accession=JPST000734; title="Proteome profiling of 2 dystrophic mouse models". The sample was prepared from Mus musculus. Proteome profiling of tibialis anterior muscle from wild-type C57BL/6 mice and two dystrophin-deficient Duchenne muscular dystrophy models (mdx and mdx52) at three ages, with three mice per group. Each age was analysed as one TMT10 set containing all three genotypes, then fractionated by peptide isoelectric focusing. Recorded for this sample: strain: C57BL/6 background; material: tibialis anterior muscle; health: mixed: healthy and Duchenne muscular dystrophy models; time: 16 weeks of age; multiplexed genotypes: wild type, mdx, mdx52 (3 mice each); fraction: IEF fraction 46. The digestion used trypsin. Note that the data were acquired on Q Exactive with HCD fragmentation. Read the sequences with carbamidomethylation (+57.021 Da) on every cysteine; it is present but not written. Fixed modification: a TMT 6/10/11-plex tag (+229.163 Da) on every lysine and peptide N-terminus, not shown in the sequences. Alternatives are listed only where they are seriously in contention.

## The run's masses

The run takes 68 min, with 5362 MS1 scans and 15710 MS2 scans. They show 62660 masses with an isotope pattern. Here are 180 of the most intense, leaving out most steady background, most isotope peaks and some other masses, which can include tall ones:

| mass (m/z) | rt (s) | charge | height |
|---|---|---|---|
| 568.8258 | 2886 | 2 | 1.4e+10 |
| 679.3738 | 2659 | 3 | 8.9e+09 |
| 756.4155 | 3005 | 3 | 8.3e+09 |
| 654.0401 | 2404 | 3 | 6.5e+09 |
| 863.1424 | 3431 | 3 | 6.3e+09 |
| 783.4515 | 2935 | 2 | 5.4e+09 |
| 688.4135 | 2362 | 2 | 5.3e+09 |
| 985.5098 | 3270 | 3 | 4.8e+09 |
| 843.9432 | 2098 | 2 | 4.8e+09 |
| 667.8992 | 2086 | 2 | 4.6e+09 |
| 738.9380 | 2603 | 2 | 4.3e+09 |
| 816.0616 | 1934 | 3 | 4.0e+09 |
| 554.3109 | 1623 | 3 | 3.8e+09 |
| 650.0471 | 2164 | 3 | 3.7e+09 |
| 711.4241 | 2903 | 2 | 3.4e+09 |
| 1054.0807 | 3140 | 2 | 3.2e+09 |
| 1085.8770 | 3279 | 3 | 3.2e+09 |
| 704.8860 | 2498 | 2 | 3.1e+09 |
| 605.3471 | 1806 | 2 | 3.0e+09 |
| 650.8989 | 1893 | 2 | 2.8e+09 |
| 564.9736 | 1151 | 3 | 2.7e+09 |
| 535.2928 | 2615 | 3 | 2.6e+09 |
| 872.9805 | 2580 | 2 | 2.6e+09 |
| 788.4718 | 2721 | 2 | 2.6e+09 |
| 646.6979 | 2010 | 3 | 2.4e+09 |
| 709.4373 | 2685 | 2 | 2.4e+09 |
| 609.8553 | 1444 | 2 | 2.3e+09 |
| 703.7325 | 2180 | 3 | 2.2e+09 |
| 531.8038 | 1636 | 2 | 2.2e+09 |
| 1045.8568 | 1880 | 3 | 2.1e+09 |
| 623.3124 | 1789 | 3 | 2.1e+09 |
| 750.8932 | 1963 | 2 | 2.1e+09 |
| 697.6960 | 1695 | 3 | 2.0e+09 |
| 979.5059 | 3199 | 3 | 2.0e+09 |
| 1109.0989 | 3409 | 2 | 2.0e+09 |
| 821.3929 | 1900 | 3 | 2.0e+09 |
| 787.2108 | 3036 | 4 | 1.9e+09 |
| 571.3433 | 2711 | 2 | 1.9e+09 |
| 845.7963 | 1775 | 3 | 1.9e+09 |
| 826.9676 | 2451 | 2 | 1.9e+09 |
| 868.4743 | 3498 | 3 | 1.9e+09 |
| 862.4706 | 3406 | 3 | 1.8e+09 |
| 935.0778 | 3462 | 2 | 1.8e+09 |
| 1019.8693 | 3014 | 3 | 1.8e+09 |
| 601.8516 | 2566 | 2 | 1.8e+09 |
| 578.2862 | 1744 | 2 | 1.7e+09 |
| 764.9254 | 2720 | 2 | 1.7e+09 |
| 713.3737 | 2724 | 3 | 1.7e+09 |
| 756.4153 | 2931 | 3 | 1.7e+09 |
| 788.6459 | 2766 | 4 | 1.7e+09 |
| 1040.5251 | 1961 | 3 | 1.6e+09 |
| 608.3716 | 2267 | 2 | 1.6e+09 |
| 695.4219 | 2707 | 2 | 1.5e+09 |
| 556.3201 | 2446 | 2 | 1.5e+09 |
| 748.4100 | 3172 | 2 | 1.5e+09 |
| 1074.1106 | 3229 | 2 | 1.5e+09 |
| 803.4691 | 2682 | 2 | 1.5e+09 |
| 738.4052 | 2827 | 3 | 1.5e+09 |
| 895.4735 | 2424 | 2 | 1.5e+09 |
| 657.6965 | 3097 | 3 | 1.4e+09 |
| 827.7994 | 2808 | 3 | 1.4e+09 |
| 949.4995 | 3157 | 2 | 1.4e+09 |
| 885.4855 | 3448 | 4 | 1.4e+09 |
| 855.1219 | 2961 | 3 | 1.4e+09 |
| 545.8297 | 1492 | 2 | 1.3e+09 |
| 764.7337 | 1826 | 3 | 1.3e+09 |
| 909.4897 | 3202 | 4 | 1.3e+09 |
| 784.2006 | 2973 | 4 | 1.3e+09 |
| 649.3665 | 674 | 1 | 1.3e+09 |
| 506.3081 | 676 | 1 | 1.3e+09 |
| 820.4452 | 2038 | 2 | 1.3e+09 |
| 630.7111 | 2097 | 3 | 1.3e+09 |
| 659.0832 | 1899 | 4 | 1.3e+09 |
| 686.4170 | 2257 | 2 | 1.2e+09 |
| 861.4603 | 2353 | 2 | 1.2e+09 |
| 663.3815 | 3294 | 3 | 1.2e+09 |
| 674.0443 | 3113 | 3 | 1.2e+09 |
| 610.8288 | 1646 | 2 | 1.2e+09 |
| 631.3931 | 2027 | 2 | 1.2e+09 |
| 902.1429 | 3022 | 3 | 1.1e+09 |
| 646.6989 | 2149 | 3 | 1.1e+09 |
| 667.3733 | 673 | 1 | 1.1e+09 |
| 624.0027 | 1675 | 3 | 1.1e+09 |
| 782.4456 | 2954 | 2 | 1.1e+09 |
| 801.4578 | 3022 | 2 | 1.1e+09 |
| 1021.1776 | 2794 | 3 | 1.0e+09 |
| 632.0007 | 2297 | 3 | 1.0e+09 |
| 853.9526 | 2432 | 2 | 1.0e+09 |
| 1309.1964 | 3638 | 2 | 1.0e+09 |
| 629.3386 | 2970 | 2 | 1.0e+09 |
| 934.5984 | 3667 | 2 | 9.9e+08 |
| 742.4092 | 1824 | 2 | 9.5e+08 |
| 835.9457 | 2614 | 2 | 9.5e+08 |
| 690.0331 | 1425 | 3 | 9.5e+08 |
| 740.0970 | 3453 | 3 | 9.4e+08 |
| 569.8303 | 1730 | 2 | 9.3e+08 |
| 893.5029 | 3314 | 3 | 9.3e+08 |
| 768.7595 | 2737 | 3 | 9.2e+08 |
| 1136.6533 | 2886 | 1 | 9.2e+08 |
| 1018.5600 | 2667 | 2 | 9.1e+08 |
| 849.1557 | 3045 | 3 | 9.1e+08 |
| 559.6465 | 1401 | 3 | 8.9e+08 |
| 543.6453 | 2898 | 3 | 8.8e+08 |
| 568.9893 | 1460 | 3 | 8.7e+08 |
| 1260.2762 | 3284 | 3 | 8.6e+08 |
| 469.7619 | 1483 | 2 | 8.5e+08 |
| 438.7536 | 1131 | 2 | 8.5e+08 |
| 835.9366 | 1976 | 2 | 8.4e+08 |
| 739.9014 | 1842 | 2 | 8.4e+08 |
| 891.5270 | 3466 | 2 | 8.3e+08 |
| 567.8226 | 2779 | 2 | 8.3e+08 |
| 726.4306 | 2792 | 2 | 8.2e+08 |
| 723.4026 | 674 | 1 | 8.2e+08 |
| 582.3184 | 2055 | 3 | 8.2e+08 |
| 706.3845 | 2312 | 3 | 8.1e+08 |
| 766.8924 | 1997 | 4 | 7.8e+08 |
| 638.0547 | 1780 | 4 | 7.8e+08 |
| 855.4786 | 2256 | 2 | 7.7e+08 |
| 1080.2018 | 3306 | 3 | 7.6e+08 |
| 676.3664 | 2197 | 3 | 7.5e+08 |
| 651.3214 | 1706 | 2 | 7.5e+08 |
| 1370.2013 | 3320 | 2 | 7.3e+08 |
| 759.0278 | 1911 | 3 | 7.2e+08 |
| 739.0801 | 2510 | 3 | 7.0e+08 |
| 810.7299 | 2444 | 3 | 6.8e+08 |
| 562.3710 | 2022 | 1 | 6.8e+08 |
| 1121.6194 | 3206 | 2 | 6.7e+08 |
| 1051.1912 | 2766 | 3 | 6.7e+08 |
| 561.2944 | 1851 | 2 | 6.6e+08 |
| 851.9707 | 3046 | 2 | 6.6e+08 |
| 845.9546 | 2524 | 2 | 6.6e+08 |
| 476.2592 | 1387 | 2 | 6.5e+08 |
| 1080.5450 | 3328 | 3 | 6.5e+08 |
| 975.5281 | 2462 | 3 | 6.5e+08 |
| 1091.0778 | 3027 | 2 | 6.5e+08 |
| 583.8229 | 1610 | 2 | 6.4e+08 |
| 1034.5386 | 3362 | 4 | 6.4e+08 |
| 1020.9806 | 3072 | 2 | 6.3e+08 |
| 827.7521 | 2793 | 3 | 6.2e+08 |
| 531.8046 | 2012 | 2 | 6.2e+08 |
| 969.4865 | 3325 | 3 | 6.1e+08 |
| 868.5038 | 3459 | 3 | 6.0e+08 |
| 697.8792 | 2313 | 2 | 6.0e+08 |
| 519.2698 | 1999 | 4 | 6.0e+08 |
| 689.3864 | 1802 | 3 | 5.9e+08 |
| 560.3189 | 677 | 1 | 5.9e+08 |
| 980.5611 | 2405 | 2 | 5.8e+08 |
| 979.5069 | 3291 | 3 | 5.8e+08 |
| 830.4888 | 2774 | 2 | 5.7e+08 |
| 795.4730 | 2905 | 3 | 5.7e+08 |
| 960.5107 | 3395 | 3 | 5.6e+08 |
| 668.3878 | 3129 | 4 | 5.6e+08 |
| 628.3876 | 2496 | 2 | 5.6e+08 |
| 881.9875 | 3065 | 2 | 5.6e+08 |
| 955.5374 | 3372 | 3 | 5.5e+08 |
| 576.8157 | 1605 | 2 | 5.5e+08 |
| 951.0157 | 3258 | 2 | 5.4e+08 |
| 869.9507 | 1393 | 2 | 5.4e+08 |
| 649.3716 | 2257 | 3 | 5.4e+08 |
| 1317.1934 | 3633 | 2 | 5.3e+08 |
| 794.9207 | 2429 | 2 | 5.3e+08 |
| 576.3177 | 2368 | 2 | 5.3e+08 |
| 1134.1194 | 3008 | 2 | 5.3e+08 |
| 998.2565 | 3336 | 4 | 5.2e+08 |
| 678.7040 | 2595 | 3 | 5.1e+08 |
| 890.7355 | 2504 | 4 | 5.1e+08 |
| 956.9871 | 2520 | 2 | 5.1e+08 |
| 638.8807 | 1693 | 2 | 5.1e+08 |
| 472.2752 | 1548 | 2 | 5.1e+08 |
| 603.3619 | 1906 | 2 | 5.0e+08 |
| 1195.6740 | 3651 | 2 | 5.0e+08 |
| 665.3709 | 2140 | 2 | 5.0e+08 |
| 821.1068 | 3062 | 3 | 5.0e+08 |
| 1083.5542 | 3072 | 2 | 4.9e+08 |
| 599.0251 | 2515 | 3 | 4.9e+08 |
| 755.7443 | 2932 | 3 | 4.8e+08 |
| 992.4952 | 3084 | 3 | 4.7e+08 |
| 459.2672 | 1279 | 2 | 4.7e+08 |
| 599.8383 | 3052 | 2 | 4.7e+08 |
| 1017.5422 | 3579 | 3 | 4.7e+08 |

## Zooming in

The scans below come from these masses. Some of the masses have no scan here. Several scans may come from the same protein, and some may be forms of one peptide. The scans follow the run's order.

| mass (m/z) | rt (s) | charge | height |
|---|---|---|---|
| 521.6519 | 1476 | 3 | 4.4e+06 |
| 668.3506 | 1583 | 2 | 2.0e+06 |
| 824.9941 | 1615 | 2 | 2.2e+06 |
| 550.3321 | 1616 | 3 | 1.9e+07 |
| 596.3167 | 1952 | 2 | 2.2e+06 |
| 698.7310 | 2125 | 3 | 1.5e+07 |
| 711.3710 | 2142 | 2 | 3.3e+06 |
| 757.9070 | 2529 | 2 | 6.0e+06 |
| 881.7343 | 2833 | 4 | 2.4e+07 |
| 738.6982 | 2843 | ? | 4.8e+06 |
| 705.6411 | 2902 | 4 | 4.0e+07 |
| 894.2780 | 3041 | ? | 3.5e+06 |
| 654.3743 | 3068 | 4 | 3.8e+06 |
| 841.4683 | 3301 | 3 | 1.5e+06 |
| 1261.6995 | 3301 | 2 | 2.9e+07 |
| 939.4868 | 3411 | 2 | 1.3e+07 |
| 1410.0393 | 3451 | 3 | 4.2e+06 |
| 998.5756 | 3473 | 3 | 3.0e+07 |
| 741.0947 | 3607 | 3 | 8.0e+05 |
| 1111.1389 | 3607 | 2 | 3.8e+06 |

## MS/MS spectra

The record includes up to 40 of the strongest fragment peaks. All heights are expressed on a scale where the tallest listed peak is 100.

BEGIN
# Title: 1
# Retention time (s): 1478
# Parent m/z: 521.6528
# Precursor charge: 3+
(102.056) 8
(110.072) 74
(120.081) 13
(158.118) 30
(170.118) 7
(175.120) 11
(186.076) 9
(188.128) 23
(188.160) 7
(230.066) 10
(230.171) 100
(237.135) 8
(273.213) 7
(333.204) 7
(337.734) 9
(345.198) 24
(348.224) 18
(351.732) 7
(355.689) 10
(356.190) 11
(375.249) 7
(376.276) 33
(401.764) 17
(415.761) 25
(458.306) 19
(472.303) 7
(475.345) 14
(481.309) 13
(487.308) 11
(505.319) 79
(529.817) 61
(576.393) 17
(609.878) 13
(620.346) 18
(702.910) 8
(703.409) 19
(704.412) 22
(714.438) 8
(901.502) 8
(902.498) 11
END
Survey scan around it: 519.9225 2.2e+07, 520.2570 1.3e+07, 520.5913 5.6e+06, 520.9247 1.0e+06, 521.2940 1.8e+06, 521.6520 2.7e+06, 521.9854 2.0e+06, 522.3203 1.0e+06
Best candidate: DKQLN[Deamidated]EK
Match confidence: confident
Not ruled out: none close
Annotated peaks:
102.056 → immonium E
230.171 → whole tag
345.198 → b1
351.732 → b2^2+
376.276 → y1
415.761 → b3^2+
472.303 → b4^2+
487.308 → y2-H2O
505.319 → y2
529.817 → b5^2+
609.878 → y6^2+
620.346 → y3
714.438 → internal-KQLN[Deamidated]

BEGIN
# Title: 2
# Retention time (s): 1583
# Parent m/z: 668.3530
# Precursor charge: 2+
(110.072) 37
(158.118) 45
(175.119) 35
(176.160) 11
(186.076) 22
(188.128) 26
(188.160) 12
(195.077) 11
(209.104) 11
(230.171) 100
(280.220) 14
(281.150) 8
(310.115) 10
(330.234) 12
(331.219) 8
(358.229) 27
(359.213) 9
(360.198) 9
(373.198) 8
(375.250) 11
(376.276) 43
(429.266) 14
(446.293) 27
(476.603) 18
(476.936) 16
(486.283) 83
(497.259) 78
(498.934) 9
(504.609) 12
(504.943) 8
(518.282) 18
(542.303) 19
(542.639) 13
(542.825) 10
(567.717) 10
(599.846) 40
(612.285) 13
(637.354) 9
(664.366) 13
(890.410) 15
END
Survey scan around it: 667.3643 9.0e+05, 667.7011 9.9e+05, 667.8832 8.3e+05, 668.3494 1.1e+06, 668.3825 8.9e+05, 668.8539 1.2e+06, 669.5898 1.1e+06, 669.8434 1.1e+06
Best candidate: no reliable match

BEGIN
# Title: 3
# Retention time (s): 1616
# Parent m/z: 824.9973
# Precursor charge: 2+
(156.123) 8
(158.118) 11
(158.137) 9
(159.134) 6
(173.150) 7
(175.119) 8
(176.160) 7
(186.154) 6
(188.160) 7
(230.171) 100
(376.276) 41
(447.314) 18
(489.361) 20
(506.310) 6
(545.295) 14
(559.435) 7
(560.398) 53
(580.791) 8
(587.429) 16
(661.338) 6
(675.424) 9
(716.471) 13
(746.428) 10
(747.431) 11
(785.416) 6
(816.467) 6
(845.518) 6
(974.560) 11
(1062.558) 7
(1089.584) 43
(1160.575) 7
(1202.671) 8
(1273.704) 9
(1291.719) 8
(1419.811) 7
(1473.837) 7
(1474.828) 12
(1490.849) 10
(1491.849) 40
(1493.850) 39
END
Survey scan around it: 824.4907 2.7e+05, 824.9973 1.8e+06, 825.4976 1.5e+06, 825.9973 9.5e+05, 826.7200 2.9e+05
Best candidate: KEEEDLAK
Match confidence: fairly confident
Not ruled out: none close
Annotated peaks:
230.171 → whole tag
376.276 → y1
447.314 → y2
545.295 → b5^2+
559.435 → a1
560.398 → y3
587.429 → b1
675.424 → y4
716.471 → b2
845.518 → b3
974.560 → b4
1062.558 → y7
1089.584 → b5
1202.671 → b6
1273.704 → b7

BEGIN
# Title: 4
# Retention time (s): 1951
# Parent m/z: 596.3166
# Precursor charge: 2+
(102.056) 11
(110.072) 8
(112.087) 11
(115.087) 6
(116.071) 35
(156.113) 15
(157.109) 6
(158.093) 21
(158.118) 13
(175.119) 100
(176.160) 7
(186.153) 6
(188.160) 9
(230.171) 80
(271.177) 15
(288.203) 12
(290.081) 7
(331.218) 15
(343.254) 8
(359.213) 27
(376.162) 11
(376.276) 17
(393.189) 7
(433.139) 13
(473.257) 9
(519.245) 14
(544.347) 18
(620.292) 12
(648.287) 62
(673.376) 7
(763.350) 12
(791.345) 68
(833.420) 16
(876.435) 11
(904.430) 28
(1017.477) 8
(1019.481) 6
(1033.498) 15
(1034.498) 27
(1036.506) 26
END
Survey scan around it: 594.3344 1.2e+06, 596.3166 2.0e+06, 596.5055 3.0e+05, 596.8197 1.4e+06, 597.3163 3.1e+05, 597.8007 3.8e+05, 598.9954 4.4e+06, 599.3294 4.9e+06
Best candidate: ECEE[Methyl]IIR
Match confidence: fairly confident
Not ruled out: none close
Annotated peaks:
102.056 → immonium E
112.087 → immonium R-NH3
157.109 → y1-H2O
158.093 → y1-NH3
175.119 → y1
230.171 → whole tag
271.177 → y2-NH3
288.203 → y2
290.081 → internal-CE
331.218 → a1
359.213 → b1
433.139 → internal-CEE[Methyl]
519.245 → b2
544.347 → y4
620.292 → a3
648.287 → b3
763.350 → a4
791.345 → b4
833.420 → y6
876.435 → a5
904.430 → b5

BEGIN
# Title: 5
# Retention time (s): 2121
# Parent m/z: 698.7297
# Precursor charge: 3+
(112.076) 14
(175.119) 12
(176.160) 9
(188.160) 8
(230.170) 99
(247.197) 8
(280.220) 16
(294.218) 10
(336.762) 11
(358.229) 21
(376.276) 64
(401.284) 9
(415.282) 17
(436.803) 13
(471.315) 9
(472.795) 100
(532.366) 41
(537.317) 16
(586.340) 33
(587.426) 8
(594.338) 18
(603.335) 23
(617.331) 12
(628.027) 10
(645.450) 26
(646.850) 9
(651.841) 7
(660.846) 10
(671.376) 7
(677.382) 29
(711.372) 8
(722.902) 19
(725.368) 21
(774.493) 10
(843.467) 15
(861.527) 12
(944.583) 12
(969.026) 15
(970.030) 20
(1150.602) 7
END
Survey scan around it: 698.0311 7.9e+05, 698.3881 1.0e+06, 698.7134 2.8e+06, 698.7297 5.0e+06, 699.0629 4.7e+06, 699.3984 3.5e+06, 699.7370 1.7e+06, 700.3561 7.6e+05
Best candidate: KLEDECSELKR
Match confidence: fairly confident
Not ruled out: none close
Annotated peaks:
175.119 → y1
230.170 → whole tag
294.218 → b1^2+
415.282 → b3^2+
472.795 → b4^2+
537.317 → b5^2+
587.426 → b1
617.331 → b6^2+
651.841 → b7-H2O^2+
660.846 → b7^2+
725.368 → b8^2+
861.527 → y5
944.583 → b4
1150.602 → y7

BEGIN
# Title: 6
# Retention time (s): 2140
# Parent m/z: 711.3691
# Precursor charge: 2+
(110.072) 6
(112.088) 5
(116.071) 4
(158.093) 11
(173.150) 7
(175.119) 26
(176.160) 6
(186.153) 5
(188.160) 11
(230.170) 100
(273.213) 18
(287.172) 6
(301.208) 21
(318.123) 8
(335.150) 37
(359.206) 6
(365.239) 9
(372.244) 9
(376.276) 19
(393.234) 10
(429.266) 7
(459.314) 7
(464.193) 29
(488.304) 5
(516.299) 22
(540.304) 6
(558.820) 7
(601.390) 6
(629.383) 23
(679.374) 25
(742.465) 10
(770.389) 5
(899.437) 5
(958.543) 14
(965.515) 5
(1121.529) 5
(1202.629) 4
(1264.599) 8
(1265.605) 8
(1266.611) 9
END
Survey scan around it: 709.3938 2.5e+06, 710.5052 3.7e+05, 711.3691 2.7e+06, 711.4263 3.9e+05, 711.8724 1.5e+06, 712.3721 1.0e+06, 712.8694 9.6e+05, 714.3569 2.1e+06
Best candidate: AAGSLLTDECR
Match confidence: confident
Not ruled out: none close
Annotated peaks:
112.088 → immonium R-NH3
158.093 → y1-NH3
175.119 → y1
230.170 → whole tag
273.213 → a1
301.208 → b1
318.123 → y2-NH3
335.150 → y2
372.244 → b2
429.266 → b3
464.193 → y3
488.304 → a4
516.299 → b4
601.390 → a5
629.383 → b5
742.465 → b6
958.543 → b8
1121.529 → y10

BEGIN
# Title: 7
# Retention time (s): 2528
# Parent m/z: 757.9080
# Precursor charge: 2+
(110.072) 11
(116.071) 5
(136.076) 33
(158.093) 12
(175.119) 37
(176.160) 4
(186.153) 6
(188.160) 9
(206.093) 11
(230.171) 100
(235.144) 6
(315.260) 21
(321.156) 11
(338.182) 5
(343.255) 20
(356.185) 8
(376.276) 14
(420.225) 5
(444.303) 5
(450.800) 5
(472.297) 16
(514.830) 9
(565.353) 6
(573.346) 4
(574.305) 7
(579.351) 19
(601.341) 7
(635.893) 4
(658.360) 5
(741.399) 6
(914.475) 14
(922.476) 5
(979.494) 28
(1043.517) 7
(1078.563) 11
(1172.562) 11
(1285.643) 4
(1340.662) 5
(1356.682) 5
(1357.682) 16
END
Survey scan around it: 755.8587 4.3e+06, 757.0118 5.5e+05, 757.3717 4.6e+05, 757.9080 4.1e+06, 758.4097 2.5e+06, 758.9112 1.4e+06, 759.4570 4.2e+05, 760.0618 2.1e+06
Best candidate: IEEGTYGVVYR
Match confidence: confident
Not ruled out: none close
Annotated peaks:
136.076 → immonium Y
158.093 → y1-NH3
175.119 → y1
230.171 → whole tag
315.260 → a1
321.156 → y2-NH3
338.182 → y2
343.255 → b1
420.225 → y3-NH3
444.303 → a2
472.297 → b2
573.346 → a3
601.341 → b3
658.360 → b4
741.399 → b5-H2O
914.475 → y8
922.476 → b6
979.494 → b7
1043.517 → y9
1078.563 → b8
1172.562 → y10

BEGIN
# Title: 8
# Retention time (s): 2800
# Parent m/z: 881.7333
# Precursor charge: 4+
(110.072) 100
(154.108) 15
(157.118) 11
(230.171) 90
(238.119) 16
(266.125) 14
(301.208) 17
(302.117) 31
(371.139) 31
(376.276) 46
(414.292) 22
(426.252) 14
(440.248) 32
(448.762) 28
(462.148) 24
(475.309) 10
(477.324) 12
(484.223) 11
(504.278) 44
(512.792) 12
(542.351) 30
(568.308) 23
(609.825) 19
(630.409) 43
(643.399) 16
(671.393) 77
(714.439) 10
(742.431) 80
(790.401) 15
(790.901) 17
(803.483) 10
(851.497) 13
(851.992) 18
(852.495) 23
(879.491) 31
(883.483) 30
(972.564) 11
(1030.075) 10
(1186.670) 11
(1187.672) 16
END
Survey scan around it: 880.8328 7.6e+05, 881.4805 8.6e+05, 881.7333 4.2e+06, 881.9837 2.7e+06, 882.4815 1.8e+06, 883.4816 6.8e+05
Best candidate: no confident match

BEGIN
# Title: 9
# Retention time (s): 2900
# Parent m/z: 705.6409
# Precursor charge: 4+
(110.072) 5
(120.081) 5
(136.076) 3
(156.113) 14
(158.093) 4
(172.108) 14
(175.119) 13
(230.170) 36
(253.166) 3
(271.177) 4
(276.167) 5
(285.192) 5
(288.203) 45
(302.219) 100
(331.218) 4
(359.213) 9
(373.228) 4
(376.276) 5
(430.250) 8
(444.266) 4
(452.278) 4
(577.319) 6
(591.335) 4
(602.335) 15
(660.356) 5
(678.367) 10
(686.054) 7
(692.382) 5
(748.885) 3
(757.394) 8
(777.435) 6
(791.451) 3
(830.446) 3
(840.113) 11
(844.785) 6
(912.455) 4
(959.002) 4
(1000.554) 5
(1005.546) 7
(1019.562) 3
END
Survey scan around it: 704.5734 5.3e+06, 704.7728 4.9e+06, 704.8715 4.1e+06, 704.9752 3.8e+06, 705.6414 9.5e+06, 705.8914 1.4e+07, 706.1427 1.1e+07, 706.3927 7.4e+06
Best candidate: EAFTVIDQNRDGIIDKE[Methyl]DLR
Match confidence: doubtful
Not ruled out: EAFTVIDQNRDGIIDKED[Methyl]LR [doubtful]
Same sequence; the site is what is uncertain.
Annotated peaks for the leading candidate:
120.081 → immonium F
158.093 → y1-NH3
175.119 → y1
230.170 → whole tag
271.177 → y2-NH3
288.203 → y2
331.218 → a1
359.213 → b1
430.250 → b2
452.278 → y5^2+
577.319 → b3
660.356 → b4-H2O
678.367 → b4
777.435 → b5
844.785 → b18^3+
959.002 → b15^2+
1000.554 → y6-H2O
1005.546 → b7

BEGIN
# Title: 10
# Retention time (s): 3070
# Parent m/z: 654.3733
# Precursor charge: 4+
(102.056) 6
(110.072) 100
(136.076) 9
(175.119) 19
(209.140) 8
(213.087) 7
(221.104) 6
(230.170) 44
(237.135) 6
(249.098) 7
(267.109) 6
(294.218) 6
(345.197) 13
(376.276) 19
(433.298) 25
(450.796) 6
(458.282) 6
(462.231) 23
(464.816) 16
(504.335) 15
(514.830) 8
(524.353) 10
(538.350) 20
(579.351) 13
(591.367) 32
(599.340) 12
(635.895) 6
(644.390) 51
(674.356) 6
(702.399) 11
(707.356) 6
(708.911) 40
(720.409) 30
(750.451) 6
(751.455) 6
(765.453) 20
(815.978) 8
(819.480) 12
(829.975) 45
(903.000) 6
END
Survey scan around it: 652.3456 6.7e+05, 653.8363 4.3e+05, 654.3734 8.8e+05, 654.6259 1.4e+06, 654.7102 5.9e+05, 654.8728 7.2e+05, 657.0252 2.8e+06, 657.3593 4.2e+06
Best candidate: DILKFPDELEHVESAGK
Match confidence: confident
Not ruled out: none close
Annotated peaks:
102.056 → immonium E
110.072 → immonium H
209.140 → internal-HV-CO
213.087 → internal-PD
230.170 → whole tag
237.135 → internal-HV
249.098 → internal-EH-H2O
267.109 → internal-EH
345.197 → b1
376.276 → y1
433.298 → y2
458.282 → b2
464.816 → b4^2+
504.335 → y3
538.350 → b5^2+
591.367 → y4
599.340 → b11^3+
644.390 → b7^2+
702.399 → y5-H2O
708.911 → b8^2+
720.409 → y5
765.453 → b9^2+
819.480 → y6
829.975 → b10^2+

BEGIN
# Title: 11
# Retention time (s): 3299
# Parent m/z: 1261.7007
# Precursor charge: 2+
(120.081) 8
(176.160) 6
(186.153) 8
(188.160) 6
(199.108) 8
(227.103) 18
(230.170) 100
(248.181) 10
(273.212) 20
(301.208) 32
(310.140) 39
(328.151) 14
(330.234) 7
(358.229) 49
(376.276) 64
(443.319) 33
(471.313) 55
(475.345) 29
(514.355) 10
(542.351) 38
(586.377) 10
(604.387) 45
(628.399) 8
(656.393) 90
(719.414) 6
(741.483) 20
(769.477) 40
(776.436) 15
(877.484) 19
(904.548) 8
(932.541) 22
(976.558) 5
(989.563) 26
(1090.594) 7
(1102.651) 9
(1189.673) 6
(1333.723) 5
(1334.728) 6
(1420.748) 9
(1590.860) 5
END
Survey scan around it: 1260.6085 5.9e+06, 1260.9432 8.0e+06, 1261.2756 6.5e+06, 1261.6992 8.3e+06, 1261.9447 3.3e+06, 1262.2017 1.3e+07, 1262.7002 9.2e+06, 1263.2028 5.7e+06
Best candidate: AGLANLYGISGSVNVTGDEVK
Match confidence: confident
Not ruled out: none close
Annotated peaks:
230.170 → whole tag
273.212 → a1
301.208 → b1
330.234 → a2
358.229 → b2
376.276 → y1
443.319 → a3
471.313 → b3
475.345 → y2
514.355 → a4
542.351 → b4
586.377 → y3-H2O
604.387 → y3
628.399 → a5
656.393 → b5
719.414 → y4
741.483 → a6
769.477 → b6
776.436 → y5
877.484 → y6
904.548 → a7
932.541 → b7
976.558 → y7
989.563 → b8
1090.594 → y8
1102.651 → b9
1189.673 → b10
1333.723 → b12
1334.728 → b12 isotope
1420.748 → y12
1590.860 → y14

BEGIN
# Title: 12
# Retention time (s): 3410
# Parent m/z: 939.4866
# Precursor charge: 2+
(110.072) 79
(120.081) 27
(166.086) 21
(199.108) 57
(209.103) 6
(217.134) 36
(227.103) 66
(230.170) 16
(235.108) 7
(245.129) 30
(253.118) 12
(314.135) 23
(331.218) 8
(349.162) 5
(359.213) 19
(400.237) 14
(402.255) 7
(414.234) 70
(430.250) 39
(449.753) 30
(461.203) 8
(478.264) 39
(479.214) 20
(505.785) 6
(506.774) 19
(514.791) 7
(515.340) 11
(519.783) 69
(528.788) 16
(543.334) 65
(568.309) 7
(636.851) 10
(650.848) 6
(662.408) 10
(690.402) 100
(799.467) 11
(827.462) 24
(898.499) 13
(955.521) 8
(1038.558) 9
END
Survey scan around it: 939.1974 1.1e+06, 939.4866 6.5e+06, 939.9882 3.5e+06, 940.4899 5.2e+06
Best candidate: EAIFHAGTPFVPESF
Match confidence: confident
Not ruled out: none close
Annotated peaks:
110.072 → immonium H
120.081 → immonium F
166.086 → y1
199.108 → internal-TP
209.103 → internal-HA
217.134 → internal-PF-CO
227.103 → internal-PE
230.170 → whole tag
235.108 → y2-H2O
245.129 → internal-PF
253.118 → y2
314.135 → internal-PES
331.218 → a1
359.213 → b1
402.255 → a2
430.250 → b2
461.203 → y4-H2O
478.264 → b7^2+
479.214 → y4
515.340 → a3
519.783 → b8-H2O^2+
528.788 → b8^2+
543.334 → b3
568.309 → b9-H2O^2+
650.848 → b10^2+
662.408 → a4
690.402 → b4
799.467 → a5
827.462 → b5
898.499 → b6
955.521 → b7
1038.558 → b8-H2O

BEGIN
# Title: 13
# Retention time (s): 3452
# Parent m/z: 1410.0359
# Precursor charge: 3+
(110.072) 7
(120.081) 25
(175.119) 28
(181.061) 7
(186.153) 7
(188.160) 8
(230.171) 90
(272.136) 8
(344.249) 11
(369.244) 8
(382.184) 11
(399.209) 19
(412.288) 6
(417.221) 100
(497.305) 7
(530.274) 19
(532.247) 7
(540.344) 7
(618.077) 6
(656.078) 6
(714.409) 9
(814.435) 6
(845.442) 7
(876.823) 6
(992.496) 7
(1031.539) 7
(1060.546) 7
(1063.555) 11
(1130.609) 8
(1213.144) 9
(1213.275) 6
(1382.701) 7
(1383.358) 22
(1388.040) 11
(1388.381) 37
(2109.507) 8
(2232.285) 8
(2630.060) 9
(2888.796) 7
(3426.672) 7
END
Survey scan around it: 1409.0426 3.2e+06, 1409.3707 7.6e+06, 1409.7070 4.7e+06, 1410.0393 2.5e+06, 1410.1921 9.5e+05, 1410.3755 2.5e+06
Best candidate: RAGAEGSSNVFSM[Oxidation]FDQ[Deamidated]TQIQEFKEAFTVIDQNR isolated at M+2
Match confidence: doubtful
Not ruled out: RAGAEGSSNVFSM[Oxidation]FDQTQIQ[Deamidated]EFKEAFTVIDQNR isolated at M+2 [doubtful]; RAGAEGSSNVFSM[Oxidation]FDQTQ[Deamidated]IQEFKEAFTVIDQNR isolated at M+2 [doubtful]
Annotated peaks for the leading candidate:
120.081 → immonium F
175.119 → y1
230.171 → whole tag
272.136 → y2-NH3
399.209 → y3-H2O
417.221 → y3
497.305 → b3-NH3
530.274 → b9^2+
532.247 → y4
714.409 → b5
845.442 → y7
1063.555 → y9
1213.144 → y18^2+
1388.040 → precursor-CH4SO^3+
1388.381 → precursor-CH4SO^3+ isotope

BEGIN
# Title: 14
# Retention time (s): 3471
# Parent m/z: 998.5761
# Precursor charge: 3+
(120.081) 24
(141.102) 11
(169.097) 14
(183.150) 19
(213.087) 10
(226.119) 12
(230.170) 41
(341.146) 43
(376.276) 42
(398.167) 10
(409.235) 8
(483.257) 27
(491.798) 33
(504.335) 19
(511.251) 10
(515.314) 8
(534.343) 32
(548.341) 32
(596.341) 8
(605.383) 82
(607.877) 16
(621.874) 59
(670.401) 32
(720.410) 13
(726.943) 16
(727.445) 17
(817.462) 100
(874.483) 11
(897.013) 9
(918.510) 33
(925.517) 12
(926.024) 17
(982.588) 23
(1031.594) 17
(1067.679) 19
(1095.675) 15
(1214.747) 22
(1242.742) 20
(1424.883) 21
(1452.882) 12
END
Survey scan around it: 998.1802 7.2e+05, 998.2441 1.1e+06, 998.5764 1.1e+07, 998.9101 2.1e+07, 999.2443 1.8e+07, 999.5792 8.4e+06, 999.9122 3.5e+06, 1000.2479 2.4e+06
Best candidate: ERPISLGIFPLPAGDGLLTPDTQK
Match confidence: confident
Not ruled out: none close
Annotated peaks:
120.081 → immonium F
141.102 → internal-PA-CO
169.097 → internal-PA
213.087 → internal-PD
226.119 → internal-PAG
230.170 → whole tag
341.146 → internal-PAGD
376.276 → y1
398.167 → internal-PAGDG
409.235 → y5^2+
491.798 → b7^2+
504.335 → y2
511.251 → internal-PAGDGL
515.314 → b2
548.341 → b8^2+
605.383 → y3
621.874 → b9^2+
670.401 → b10^2+
720.410 → y4
726.943 → b11^2+
727.445 → b11^2+ isotope
817.462 → y5
897.013 → b15^2+
918.510 → y6
925.517 → b16^2+
926.024 → b16^2+ isotope
982.588 → b7
1031.594 → y7
1067.679 → a8
1095.675 → b8
1214.747 → a9
1242.742 → b9
1424.883 → a11
1452.882 → b11

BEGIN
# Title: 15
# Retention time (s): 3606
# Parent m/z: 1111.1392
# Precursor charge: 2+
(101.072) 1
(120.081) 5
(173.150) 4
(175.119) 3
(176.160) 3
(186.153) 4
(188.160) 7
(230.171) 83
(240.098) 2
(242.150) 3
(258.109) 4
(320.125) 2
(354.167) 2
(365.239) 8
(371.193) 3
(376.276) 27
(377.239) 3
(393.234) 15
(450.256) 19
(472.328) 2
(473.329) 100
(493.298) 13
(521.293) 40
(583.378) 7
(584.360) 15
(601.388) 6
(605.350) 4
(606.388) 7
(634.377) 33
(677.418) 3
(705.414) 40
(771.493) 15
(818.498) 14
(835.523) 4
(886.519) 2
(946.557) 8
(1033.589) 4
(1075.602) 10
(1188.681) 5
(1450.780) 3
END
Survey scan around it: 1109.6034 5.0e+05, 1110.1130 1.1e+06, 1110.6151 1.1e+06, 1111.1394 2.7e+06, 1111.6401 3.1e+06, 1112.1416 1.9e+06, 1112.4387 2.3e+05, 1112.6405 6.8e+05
Best candidate: YGALALQEIFDGIQPK
Match confidence: confident
Not ruled out: none close
Annotated peaks:
101.072 → immonium Q
120.081 → immonium F
230.171 → whole tag
240.098 → internal-QE-H2O
242.150 → internal-LQ
258.109 → internal-QE
320.125 → internal-FDG
365.239 → a1
371.193 → internal-LQE
376.276 → y1
393.234 → b1
450.256 → b2
473.329 → y2
493.298 → a3
521.293 → b3
583.378 → y3-H2O
584.360 → y3-NH3
601.388 → y3
634.377 → b4
677.418 → a5
705.414 → b5
771.493 → y5
818.498 → b6
886.519 → y6
946.557 → b7
1033.589 → y7
1075.602 → b8
1188.681 → b9
1450.780 → b11

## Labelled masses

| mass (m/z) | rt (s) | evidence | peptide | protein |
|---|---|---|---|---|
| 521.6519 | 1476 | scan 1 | DKQLN[Deamidated]EK | Macrod1 |
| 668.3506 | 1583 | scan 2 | unlabelled | - |
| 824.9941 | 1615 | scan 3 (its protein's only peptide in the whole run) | KEEEDLAK | Stam (rests on one peptide) |
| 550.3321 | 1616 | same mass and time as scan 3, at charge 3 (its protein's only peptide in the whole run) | KEEEDLAK | Stam (rests on one peptide) |
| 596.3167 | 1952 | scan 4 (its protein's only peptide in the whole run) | ECEE[Methyl]IIR | Fgb (rests on one peptide) |
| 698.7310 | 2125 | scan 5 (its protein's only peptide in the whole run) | KLEDECSELKR | Myh7 (rests on one peptide) |
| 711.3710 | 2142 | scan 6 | AAGSLLTDECR | Macrod1 |
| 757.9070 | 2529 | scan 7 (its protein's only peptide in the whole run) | IEEGTYGVVYR | Cdk11b (rests on one peptide) |
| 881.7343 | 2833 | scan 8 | unlabelled | - |
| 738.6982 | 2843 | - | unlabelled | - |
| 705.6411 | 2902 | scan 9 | EAFTVIDQNRDGIIDKE[Methyl]DLR (only a guess) | Myl11, if the peptide is right |
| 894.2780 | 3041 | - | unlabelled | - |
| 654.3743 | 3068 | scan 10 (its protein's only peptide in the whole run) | DILKFPDELEHVESAGK | Diaph2 (rests on one peptide) |
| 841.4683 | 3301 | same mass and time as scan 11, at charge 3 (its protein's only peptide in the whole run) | AGLANLYGISGSVNVTGDEVK | Fbp2 (rests on one peptide) |
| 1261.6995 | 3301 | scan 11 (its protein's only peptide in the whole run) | AGLANLYGISGSVNVTGDEVK | Fbp2 (rests on one peptide) |
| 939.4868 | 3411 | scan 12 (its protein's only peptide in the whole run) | EAIFHAGTPFVPESF | Myoz3 (rests on one peptide) |
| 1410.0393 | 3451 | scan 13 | RAGAEGSSNVFSM[Oxidation]FDQ[Deamidated]TQIQEFKEAFTVIDQNR isolated at M+2 (uncertain) | Myl11 |
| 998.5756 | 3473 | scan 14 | ERPISLGIFPLPAGDGLLTPDTQK | Spag9 |
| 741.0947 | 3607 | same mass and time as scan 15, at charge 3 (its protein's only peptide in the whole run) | YGALALQEIFDGIQPK | Cse1l (rests on one peptide) |
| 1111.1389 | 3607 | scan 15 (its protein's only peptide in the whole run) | YGALALQEIFDGIQPK | Cse1l (rests on one peptide) |

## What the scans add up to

- Scans 1 and 6: 2 peptides of ADP-ribose glycohydrolase MACROD1 (Macrod1, Q922B1). These scans cover residues 145-151 and 188-198 of its 323 residues.